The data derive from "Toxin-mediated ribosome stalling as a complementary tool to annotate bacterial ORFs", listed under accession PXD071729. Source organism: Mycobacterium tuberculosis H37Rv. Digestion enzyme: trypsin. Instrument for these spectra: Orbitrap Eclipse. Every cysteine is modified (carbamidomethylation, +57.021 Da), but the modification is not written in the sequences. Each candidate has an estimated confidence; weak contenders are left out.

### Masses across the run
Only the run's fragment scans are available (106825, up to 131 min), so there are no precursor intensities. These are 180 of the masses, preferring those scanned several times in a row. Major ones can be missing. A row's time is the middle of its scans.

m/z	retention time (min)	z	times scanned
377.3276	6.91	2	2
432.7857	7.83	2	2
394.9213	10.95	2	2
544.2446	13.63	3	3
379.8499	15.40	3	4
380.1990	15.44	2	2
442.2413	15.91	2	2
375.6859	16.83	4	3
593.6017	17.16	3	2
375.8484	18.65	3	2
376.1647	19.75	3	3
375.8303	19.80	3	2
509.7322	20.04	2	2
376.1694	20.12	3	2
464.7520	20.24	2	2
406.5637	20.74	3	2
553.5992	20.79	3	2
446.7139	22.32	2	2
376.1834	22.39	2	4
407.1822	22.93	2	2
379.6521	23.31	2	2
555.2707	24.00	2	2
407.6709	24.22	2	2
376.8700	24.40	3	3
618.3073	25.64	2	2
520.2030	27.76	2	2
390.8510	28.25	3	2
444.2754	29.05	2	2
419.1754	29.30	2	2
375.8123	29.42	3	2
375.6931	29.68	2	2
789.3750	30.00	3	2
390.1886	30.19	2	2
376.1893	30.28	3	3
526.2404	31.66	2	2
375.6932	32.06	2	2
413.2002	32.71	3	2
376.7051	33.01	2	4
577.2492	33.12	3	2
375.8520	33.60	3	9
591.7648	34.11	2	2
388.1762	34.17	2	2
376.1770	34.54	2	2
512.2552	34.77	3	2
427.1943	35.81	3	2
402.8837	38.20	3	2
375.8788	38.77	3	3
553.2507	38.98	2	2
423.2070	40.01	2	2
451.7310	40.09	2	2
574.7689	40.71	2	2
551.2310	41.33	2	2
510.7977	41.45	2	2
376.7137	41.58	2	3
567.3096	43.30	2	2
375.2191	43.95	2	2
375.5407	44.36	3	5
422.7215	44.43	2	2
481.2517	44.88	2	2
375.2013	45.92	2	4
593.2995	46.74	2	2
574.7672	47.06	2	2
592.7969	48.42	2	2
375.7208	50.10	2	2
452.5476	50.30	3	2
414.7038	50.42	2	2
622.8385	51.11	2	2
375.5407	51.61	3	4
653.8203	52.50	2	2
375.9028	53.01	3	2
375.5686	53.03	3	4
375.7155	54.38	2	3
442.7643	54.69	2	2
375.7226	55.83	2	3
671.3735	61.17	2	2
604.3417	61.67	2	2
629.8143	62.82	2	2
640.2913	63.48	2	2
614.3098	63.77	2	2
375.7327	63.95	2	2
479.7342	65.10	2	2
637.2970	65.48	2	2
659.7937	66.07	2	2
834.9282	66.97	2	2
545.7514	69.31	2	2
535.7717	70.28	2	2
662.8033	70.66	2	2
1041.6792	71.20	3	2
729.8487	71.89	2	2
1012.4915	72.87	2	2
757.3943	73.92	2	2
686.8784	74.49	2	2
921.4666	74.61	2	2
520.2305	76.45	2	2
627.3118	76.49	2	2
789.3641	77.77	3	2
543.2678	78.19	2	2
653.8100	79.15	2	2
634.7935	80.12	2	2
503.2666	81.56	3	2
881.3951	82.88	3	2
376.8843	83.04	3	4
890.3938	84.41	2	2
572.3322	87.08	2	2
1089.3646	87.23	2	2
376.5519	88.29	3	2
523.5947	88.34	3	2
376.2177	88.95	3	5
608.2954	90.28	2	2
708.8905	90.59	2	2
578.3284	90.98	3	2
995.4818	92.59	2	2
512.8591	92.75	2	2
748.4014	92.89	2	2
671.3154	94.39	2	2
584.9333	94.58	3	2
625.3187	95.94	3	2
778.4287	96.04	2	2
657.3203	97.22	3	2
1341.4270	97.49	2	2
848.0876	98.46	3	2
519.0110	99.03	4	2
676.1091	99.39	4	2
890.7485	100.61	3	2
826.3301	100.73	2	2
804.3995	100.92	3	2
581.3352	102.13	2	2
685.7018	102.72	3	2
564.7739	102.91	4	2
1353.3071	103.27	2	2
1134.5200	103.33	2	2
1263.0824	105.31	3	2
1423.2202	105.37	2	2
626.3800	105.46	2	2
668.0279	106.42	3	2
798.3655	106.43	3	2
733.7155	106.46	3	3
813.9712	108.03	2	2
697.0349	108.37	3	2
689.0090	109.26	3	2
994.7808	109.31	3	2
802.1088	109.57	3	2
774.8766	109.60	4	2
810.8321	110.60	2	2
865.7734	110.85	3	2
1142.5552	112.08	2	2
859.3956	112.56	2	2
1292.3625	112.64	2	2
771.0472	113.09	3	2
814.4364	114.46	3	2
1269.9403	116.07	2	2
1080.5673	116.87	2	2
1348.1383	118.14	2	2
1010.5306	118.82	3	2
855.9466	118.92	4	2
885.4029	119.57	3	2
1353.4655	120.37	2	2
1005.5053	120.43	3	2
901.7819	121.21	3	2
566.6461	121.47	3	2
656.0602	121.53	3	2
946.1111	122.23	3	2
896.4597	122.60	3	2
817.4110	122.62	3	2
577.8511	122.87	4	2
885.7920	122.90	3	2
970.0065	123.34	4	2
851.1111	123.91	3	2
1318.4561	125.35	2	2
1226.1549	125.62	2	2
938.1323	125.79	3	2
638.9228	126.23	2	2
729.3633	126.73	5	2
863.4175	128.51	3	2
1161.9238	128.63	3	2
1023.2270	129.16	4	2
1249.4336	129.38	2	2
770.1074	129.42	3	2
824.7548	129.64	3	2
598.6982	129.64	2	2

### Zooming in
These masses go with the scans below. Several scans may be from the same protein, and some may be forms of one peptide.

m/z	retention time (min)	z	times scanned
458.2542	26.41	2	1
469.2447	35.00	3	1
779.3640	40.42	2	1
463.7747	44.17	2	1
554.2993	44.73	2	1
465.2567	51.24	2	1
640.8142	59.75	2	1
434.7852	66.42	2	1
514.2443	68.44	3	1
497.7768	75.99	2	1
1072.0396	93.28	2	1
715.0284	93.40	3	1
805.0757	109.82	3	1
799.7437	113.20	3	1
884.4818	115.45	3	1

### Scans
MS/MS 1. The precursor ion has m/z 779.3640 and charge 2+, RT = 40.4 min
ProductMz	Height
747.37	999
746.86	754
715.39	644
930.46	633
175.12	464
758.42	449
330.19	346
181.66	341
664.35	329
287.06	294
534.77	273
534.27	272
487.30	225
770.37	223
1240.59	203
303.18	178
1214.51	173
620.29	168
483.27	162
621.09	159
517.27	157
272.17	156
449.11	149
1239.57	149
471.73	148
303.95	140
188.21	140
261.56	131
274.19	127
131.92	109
Best match: GM[+15.9949]IGDHGDAAEAIQR via the M+1 peak [very high, 99%]
From: Uncharacterized protein Rv3788 (Rv3788, P9WKW7)
Identified fragments:
y1+: 175.12
y2+: 303.18
y4+: 487.30
y10++: 534.27
y10++ 13C: 534.77
y12++: 620.29
precursor-CH4SO++: 746.86
precursor-CH4SO++ 13C: 747.37
y7+: 758.42
y9+: 930.46
y12+: 1239.57

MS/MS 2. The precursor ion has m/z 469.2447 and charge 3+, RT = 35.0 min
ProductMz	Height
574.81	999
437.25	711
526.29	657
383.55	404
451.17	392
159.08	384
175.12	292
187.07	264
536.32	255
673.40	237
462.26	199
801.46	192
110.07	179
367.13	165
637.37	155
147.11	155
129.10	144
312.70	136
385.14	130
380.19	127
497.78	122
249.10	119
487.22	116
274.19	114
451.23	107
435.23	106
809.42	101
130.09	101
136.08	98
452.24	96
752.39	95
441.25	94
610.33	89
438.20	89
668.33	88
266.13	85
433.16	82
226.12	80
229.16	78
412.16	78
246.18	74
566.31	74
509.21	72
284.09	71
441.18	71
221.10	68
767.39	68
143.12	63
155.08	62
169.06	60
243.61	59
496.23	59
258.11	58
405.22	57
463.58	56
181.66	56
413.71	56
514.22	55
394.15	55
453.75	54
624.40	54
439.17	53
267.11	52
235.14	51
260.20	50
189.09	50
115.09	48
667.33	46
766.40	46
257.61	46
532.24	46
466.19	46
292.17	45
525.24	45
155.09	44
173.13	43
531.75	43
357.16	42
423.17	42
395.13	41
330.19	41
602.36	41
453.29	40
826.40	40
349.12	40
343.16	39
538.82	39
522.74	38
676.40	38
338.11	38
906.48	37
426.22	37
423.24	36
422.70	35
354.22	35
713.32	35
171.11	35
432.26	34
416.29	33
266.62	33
Best match: DAAPGAPSDRPVPR [very high, 98%]
From: Conserved protein (Rv0862c, O53874)
Identified fragments:
a2+: 159.08
b2-H2O+: 169.06
y1+: 175.12
b2+: 187.07
internal APG: 226.12
b3+: 258.11
y5++: 312.70
y3-NH3+: 354.22
y11+++: 383.55
y7-NH3++: 405.22
y8-NH3++: 453.75
y8++: 462.26
y9++: 497.78
internal PGAPSD: 525.24
y10++: 526.29
y11-NH3++: 566.31
y11++: 574.81
y12++: 610.33
y5+: 624.40
y8-NH3+: 906.48
Likely co-fragmented peptide: EGDTVYVR (2+), giving y2+ 274.19, y3+ 437.25, y4+ 536.32, y5+ 637.37, y6+ 752.39, y7+ 809.42

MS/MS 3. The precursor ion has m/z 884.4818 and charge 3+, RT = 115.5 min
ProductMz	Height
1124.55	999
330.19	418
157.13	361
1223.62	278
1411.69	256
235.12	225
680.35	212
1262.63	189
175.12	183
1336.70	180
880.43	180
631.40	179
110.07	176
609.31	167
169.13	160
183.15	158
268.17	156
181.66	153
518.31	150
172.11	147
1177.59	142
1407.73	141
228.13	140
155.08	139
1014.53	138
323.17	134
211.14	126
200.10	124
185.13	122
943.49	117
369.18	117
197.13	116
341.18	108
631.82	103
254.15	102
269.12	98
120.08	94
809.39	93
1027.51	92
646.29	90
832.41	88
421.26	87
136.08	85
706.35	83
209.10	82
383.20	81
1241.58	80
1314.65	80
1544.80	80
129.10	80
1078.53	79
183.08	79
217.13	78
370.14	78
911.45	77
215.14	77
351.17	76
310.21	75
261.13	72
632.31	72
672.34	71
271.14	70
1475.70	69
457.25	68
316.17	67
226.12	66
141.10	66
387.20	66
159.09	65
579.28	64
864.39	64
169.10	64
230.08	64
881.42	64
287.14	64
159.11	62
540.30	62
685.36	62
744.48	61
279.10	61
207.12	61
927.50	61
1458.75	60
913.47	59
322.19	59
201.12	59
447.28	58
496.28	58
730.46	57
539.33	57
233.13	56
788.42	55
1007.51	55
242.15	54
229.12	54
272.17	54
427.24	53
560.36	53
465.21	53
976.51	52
Best match: ALNDGTILPIVHAIVPFAEAPEAHR [very high, 99%]
From: Possible oxidoreductase FadB5 (fadB5, O07721)
Identified fragments:
imm H: 110.07
imm F: 120.08
a2+: 157.13
y1+: 175.12
b2+: 185.13
internal PIV: 310.21
internal PFA: 316.17
internal AEAP: 369.18
internal IVHA: 421.26
internal PIVH: 447.28
internal PIVHA: 518.31
y5+: 609.31
internal PIVHAI: 631.40
y6+: 680.35
b7+: 685.36
y7+: 809.39
y8+: 880.43
y17++: 927.50
y10+: 1124.55
y11+: 1223.62
y12+: 1336.70
y13+: 1407.73
y14+: 1544.80

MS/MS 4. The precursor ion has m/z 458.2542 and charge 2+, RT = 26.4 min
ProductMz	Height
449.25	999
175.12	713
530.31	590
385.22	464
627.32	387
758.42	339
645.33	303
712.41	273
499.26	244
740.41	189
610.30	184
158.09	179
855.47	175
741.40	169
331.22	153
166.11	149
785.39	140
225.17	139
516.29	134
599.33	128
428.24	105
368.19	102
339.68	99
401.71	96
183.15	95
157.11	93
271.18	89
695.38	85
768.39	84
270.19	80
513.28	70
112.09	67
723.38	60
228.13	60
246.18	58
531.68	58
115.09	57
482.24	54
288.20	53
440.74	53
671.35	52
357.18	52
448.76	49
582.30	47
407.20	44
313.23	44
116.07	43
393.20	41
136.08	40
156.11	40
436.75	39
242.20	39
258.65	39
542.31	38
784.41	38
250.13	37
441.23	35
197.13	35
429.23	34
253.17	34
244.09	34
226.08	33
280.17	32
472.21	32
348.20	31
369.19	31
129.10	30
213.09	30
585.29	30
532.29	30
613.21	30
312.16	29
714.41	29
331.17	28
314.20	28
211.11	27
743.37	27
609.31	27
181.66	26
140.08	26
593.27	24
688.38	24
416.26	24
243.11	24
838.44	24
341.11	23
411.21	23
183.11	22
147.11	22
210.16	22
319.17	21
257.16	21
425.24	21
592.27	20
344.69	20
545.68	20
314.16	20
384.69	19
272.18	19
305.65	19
Best match: INELDRR [high, 90%]
From: Uncharacterized protein Rv3788 (Rv3788, P9WKW7)
Identified fragments:
imm R-NH3: 112.09
y1-H2O+: 157.11
y1-NH3+: 158.09
y1+: 175.12
b2-NH3+: 211.11
b2+: 228.13
y4++: 280.17
y2-NH3+: 314.20
y2+: 331.22
y5++: 344.69
b3+: 357.18
y6-NH3++: 393.20
y6++: 401.71
y3-H2O+: 428.24
y3-NH3+: 429.23
precursor-H2O++: 449.25
internal NELD: 472.21
y4-NH3+: 542.31
b5+: 585.29
y5-NH3+: 671.35
y5+: 688.38
b6-H2O+: 723.38
y6-H2O+: 784.41
y6-NH3+: 785.39
Likely co-fragmented peptide: RIDNQLR (2+), giving b2+ 270.19, y2+ 288.20, b3+ 385.22, y3+ 416.26, b4+ 499.26, y4+ 530.31, b5+ 627.32, y5+ 645.33, b6+ 740.41, y6+ 758.42

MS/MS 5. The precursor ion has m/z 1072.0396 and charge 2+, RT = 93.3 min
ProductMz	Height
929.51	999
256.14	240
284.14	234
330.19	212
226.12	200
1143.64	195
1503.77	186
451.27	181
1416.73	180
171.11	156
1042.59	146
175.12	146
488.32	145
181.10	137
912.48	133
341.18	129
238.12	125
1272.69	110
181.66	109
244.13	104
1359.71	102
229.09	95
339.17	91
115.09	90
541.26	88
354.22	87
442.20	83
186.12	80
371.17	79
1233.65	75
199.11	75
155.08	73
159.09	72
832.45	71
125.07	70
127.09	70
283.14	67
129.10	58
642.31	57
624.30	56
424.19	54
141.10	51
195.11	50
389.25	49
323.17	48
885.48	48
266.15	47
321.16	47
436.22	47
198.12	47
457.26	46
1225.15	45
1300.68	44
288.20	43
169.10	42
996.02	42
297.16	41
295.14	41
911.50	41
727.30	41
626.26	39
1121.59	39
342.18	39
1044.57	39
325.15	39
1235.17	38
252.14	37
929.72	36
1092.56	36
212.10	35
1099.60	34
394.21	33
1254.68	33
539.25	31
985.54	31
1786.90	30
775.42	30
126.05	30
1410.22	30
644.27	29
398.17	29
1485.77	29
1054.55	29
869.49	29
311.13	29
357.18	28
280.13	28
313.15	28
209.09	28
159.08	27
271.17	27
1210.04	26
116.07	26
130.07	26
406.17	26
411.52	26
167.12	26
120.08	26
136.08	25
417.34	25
Best match: TGPTPWSGSETLPGGTEVTLR [very high, 99%]
From: Uncharacterized protein Rv3788 (Rv3788, P9WKW7)
Identified fragments:
b2+: 159.08
imm W: 159.09
y1+: 175.12
internal PGG: 212.10
b3-H2O+: 238.12
y2-NH3+: 271.17
y2+: 288.20
internal PGGT: 313.15
b4-H2O+: 339.17
b4+: 357.18
internal PWS: 371.17
y3+: 389.25
b5-H2O+: 436.22
y4+: 488.32
internal PGGTEV: 541.26
internal PWSGSE: 644.27
y7+: 775.42
y8+: 832.45
y9-H2O+: 911.50
y9-NH3+: 912.48
y9+: 929.51
y10+: 1042.59
y11+: 1143.64
y12-H2O+: 1254.68
y12+: 1272.69
y13+: 1359.71
y14+: 1416.73
y15-H2O+: 1485.77
y15+: 1503.77
y17+: 1786.90

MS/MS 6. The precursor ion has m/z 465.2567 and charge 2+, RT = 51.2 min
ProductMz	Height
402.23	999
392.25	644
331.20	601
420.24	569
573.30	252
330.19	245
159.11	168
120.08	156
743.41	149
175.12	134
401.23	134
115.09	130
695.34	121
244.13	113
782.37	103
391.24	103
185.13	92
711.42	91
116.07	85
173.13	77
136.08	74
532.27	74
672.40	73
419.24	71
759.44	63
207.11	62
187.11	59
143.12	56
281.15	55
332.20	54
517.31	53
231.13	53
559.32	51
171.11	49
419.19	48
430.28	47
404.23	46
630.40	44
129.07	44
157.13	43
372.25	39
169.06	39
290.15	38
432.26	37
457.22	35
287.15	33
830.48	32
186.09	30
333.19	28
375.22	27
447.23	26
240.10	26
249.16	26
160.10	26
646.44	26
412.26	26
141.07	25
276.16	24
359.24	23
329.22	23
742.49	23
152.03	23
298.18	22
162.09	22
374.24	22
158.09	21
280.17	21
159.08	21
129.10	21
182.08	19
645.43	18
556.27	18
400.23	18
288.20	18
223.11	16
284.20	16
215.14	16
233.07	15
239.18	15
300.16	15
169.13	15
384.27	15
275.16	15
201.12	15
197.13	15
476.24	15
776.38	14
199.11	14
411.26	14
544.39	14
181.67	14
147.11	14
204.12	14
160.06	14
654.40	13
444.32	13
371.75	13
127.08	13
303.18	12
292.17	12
Best match: SVGLPVSDR [high, 90%]
From: ERCC4 domain-containing protein (Rv2529, P95024)
Identified fragments:
y1-NH3+: 158.09
a2+: 159.11
y1+: 175.12
b2+: 187.11
b3+: 244.13
y5++: 287.15
y2+: 290.15
y4+: 476.24
y5-NH3+: 556.27
y5+: 573.30
y7+: 743.41
Likely co-fragmented peptide: VAELITGAR (2+), giving b2+ 171.11, b3+ 300.16, y3+ 303.18, y4+ 404.23, y5+ 517.31, y6+ 630.40, y7+ 759.44, y8+ 830.48

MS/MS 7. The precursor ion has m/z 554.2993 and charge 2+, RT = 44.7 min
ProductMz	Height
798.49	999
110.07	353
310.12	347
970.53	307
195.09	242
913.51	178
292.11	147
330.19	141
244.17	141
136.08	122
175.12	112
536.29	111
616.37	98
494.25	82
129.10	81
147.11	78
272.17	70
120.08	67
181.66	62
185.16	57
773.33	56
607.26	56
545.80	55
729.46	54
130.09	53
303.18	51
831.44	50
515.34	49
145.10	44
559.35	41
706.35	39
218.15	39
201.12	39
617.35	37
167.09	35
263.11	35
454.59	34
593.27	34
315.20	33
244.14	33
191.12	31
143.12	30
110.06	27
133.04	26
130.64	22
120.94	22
Best match: HGDPSVLQVR [very high, 99%]
From: Possible oxidoreductase FadB5 (fadB5, O07721)
Identified fragments:
imm H: 110.07
a2+: 167.09
y1+: 175.12
b2+: 195.09
b3-H2O+: 292.11
b3+: 310.12
y4+: 515.34
b6+: 593.27
b7+: 706.35
y7+: 798.49
y8+: 913.51
y9+: 970.53

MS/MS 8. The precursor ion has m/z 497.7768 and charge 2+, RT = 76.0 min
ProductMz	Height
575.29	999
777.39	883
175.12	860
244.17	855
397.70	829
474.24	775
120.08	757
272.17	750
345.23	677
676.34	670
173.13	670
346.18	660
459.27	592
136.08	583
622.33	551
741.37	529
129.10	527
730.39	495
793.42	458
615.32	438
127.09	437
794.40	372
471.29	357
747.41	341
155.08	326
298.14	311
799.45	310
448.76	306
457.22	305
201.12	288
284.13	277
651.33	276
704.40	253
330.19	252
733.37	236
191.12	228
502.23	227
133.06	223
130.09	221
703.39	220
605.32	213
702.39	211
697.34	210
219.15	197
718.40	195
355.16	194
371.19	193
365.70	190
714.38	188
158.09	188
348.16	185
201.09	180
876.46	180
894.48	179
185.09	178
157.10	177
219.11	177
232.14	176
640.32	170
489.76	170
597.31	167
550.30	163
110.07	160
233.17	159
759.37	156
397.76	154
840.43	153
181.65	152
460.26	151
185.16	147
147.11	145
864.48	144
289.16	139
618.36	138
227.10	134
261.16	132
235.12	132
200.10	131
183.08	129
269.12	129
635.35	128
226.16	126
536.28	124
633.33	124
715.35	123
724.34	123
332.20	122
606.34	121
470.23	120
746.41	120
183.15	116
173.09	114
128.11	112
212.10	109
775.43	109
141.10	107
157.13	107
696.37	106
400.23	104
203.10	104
Best match: no peptide assigned

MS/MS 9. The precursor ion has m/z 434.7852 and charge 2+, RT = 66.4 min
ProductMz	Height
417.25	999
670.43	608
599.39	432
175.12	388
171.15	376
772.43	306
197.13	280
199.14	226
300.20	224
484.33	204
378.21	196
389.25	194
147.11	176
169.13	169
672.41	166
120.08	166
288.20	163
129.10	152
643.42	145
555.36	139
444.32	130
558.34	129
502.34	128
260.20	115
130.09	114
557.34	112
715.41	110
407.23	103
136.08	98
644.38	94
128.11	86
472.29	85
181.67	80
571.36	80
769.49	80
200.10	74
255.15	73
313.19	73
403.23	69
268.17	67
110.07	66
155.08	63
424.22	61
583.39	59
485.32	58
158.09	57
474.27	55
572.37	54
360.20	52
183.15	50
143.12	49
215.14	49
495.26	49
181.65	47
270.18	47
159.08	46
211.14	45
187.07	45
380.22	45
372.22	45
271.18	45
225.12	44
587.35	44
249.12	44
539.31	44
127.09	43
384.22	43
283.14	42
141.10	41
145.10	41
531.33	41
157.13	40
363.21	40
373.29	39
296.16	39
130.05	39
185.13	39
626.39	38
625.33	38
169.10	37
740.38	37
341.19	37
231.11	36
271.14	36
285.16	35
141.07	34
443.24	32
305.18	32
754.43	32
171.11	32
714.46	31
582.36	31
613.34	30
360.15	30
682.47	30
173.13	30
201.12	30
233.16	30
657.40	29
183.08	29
Best match: VVAPITLR [very high, 99%]
From: Conserved protein (Rv0862c, O53874)
Identified fragments:
y1-NH3+: 158.09
a2+: 171.15
y1+: 175.12
b2+: 199.14
internal VAP: 268.17
b3+: 270.18
y2-NH3+: 271.18
y2+: 288.20
y5++: 300.20
y3-NH3+: 372.22
y3+: 389.25
y4-H2O+: 484.33
y4+: 502.34
y5-NH3+: 582.36
y5+: 599.39
y6+: 670.43
y7+: 769.49

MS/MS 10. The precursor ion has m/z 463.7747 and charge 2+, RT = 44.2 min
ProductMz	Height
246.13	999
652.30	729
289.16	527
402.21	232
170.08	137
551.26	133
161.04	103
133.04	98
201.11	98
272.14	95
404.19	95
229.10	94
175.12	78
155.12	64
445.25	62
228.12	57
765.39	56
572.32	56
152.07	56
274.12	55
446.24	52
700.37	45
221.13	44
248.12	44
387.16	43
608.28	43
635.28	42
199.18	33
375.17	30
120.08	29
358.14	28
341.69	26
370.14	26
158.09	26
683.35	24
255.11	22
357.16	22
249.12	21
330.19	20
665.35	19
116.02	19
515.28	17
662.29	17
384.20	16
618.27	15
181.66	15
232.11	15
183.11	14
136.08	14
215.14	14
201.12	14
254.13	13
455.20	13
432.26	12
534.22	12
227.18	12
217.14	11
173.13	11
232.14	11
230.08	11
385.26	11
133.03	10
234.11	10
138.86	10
Best match: LLQGSPVGR [high, 90%]
From: Conserved protein (Rv0862c, O53874)
Identified fragments:
y1-NH3+: 158.09
y1+: 175.12
a2+: 199.18
b2+: 227.18
y2+: 232.14
y7-H2O++: 341.69
y5+: 515.28
y6+: 572.32
y7-NH3+: 683.35
y7+: 700.37
Likely co-fragmented peptide: CITFDNR (2+), giving b2+ 274.12, y2+ 289.16, b3+ 375.17, y3+ 404.19, y4+ 551.26, y5+ 652.30, y6+ 765.39

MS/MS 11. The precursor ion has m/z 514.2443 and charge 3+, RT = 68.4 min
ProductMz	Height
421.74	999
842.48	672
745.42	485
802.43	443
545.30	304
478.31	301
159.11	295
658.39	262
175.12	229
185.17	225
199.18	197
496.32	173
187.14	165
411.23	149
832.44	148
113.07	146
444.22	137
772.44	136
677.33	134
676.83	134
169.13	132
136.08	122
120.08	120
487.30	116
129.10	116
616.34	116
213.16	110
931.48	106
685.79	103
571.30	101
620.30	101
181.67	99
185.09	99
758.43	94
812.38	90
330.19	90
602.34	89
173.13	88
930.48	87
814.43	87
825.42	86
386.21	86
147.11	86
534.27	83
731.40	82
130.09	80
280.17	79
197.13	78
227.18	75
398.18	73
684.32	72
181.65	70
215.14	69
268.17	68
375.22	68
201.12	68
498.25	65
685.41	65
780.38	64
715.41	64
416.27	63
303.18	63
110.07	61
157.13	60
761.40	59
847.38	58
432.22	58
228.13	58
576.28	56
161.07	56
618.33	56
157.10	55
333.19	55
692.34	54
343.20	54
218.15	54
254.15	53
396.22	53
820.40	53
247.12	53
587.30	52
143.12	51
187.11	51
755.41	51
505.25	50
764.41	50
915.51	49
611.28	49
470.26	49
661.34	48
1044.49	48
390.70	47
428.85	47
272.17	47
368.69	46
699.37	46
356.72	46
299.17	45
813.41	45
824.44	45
Best match: GMIGDHGDAAEAIQR [high, 90%]
From: Uncharacterized protein Rv3788 (Rv3788, P9WKW7)
Identified fragments:
imm H: 110.07
a2+: 161.07
y1+: 175.12
y2+: 303.18
y3+: 416.27
y4+: 487.30
y10++: 534.27
y12-H2O++: 611.28
y5+: 616.34
y12++: 620.30
y13++: 676.83
y13++ 13C: 677.33
y7+: 758.43
y9+: 930.48

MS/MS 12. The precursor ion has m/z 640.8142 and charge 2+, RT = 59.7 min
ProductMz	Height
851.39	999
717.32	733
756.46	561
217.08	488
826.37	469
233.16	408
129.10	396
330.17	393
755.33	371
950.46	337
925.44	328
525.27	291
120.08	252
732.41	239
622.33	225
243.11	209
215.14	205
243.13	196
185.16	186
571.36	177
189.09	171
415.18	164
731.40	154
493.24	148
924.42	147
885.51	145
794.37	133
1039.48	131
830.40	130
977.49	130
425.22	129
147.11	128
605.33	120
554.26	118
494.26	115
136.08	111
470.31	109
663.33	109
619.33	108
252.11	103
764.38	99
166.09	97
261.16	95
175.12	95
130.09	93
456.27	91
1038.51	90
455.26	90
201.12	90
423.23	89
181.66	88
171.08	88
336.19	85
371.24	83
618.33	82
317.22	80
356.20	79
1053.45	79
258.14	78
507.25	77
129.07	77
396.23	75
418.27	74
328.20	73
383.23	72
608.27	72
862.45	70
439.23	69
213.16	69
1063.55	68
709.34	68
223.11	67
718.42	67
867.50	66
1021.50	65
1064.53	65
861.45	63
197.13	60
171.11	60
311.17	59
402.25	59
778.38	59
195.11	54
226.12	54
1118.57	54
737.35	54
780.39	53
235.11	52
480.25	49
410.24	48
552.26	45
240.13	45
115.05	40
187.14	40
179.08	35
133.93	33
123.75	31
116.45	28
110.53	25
Best match: GGQLVAFDSSSGR [high, 95%]
From: Conserved protein (Rv0862c, O53874)
Identified fragments:
b2+: 115.05
imm F: 120.08
y1+: 175.12
b3+: 243.11
a4+: 328.20
b4+: 356.20
b5+: 455.26
y5+: 493.24
y6+: 608.27
y7+: 755.33
y8+: 826.37
y9+: 925.44
y10-NH3+: 1021.50
y10+: 1038.51
Likely co-fragmented peptide: TDLVGGDQAFEK (2+), giving y1+ 147.11, b2+ 217.08, b3+ 330.17, y4+ 494.26, y7+ 794.37, y8+ 851.39, y9+ 950.46, y10+ 1063.55

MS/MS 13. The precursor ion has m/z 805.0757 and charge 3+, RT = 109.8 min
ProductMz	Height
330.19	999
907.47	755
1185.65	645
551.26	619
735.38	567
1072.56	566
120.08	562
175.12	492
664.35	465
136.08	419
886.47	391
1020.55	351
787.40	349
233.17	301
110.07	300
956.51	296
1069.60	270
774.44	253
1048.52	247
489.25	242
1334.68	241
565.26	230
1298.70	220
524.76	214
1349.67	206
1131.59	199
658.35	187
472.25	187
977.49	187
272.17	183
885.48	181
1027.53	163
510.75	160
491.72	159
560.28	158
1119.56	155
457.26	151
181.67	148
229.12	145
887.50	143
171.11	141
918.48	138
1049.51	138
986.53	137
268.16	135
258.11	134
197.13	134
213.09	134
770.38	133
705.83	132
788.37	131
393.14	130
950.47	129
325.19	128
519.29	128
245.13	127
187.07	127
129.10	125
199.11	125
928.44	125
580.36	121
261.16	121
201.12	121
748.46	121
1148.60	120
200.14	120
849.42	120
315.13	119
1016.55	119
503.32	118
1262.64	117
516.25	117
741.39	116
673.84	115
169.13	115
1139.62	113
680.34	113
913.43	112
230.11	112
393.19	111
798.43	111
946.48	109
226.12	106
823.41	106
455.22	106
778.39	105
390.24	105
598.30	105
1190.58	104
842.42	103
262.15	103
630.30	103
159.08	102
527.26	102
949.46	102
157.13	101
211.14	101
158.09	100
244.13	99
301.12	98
Best match: FPDGEVVTM[+15.9949]HVISVVEETPVGR [high, 90%]
From: Uncharacterized protein Rv3788 (Rv3788, P9WKW7)
Identified fragments:
imm H: 110.07
imm F: 120.08
y1-NH3+: 158.09
y1+: 175.12
b2+: 245.13
b10++: 565.26
y6+: 658.35
b13-H2O++: 705.83
y7-NH3+: 770.38
y7+: 787.40
y8+: 886.47
b9-CH4SO+: 928.44
y19++: 1027.53
y10+: 1072.56
y11+: 1185.65
Likely co-fragmented peptide: FLSMDEIAAEIGVSK (2+), giving b2+ 261.16, y4+ 390.24, y8+ 774.44, y11+ 1131.59, y13+ 1349.67

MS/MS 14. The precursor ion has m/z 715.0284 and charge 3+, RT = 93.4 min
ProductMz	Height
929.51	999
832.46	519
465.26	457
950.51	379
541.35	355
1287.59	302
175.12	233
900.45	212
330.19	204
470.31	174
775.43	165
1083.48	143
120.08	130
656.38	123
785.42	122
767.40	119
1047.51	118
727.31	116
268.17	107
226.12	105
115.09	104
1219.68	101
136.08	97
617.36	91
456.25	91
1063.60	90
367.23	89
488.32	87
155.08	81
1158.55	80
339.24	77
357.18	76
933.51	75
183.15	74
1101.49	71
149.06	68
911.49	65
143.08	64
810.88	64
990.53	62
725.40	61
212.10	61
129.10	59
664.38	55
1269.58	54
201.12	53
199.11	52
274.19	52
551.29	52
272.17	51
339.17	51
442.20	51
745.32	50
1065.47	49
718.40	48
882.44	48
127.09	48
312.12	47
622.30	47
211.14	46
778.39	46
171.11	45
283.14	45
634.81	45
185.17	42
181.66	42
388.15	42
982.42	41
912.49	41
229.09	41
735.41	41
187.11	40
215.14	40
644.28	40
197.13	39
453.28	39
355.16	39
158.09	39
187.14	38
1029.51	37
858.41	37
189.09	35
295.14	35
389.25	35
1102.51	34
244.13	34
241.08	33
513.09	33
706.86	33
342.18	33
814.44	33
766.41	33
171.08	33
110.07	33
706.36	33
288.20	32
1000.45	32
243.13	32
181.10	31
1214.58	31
Same neutral mass as scan 5, at another charge and at about the same time. Shared peaks include scan 5's b4+, y1+, y2+, y3+, y4+, y7+, y8+ and y9+.
Best match: TGPTPWSGSETLPGGTEVTLR [very high, 99%]
From: Uncharacterized protein Rv3788 (Rv3788, P9WKW7)
Identified fragments:
y1-NH3+: 158.09
y1+: 175.12
internal PGG: 212.10
internal LPG: 268.17
y2+: 288.20
b4-H2O+: 339.17
b4+: 357.18
y3+: 389.25
internal PGGTE: 442.20
y9-H2O++: 456.25
y9++: 465.26
y4-H2O+: 470.31
y4+: 488.32
y5+: 617.36
b6-H2O+: 622.30
y6+: 718.40
y7+: 775.43
y8-H2O+: 814.44
y8+: 832.46
y9-H2O+: 911.49
y9-NH3+: 912.49
y9+: 929.51
b10-H2O+: 982.42
b10+: 1000.45
b11-H2O+: 1083.48
b11+: 1101.49
b12+: 1214.58

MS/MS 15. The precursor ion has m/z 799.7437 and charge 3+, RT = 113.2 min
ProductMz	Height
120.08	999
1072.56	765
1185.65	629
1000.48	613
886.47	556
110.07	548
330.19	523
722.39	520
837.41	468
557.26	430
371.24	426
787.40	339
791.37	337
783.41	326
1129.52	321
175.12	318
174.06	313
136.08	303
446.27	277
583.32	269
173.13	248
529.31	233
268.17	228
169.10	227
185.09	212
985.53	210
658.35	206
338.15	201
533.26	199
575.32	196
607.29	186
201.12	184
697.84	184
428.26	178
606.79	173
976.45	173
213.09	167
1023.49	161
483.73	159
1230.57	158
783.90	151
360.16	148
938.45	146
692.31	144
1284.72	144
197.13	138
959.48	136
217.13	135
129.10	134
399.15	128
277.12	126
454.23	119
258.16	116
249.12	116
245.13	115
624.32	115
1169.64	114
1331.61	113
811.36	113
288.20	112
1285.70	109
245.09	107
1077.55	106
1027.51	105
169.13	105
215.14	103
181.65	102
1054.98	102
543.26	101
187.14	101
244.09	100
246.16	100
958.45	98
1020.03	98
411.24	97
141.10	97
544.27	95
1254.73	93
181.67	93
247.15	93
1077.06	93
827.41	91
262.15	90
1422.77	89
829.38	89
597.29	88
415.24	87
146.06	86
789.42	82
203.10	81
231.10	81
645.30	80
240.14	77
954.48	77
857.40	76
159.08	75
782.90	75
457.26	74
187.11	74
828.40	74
Against scan 13, this peptide measures about 16.00 Da lighter. Recurring here: scan 13's b2+, y1+, y6+, y7+, y8+, y10+ and y11+. Shifted by that mass, divided by the ion's charge: that scan's b10++ to 557.26.
Best match: FPDGEVVTMHVISVVEETPVGR [very high, 99%]
From: Uncharacterized protein Rv3788 (Rv3788, P9WKW7)
Identified fragments:
imm H: 110.07
imm F: 120.08
y1+: 175.12
a2+: 217.13
b2+: 245.13
b3+: 360.16
internal PDGE: 399.15
y4-NH3+: 411.24
y4+: 428.26
y5+: 529.31
b10++: 557.26
internal PDGEVV: 597.29
b11++: 606.79
b11++ 13C: 607.29
y6+: 658.35
b13-H2O++: 697.84
y7+: 787.40
y8+: 886.47
b9+: 976.45
y9+: 985.53
y10+: 1072.56
y20++: 1077.06
y11+: 1185.65
y12+: 1284.72

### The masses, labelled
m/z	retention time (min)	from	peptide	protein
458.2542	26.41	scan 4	INELDRR	Rv3788
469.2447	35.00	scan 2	DAAPGAPSDRPVPR	Conserved protein (O53874)
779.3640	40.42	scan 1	GM[+15.9949]IGDHGDAAEAIQR via the M+1 peak	Rv3788
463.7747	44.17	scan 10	LLQGSPVGR	Conserved protein (O53874)
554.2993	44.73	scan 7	HGDPSVLQVR	fadB5
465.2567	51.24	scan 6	SVGLPVSDR	ERCC4 domain-containing protein (P95024)
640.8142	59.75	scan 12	GGQLVAFDSSSGR	Conserved protein (O53874)
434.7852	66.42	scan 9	VVAPITLR	Conserved protein (O53874)
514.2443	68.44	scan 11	GMIGDHGDAAEAIQR	Rv3788
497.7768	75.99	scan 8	unknown	-
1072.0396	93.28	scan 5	TGPTPWSGSETLPGGTEVTLR	Rv3788
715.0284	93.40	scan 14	TGPTPWSGSETLPGGTEVTLR	Rv3788
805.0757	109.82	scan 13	FPDGEVVTM[+15.9949]HVISVVEETPVGR	Rv3788
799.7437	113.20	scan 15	FPDGEVVTMHVISVVEETPVGR	Rv3788
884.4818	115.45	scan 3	ALNDGTILPIVHAIVPFAEAPEAHR	fadB5

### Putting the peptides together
- Scans 1, 4, 5, 11, 13, 14 and 15: 4 peptides of Uncharacterized protein Rv3788 (Rv3788, P9WKW7). These scans cover residues 41-55, 66-72 and 75-117 of its 161 residues.
- Scans 2, 9, 10 and 12: 4 peptides of Conserved protein (Rv0862c, O53874). These scans cover residues 165-173, 176-189 and 718-738 of its 756 residues.
- Scans 3 and 7: 2 peptides of Possible oxidoreductase FadB5 (fadB5, O07721). These scans cover residues 9-18 and 295-319 of its 334 residues.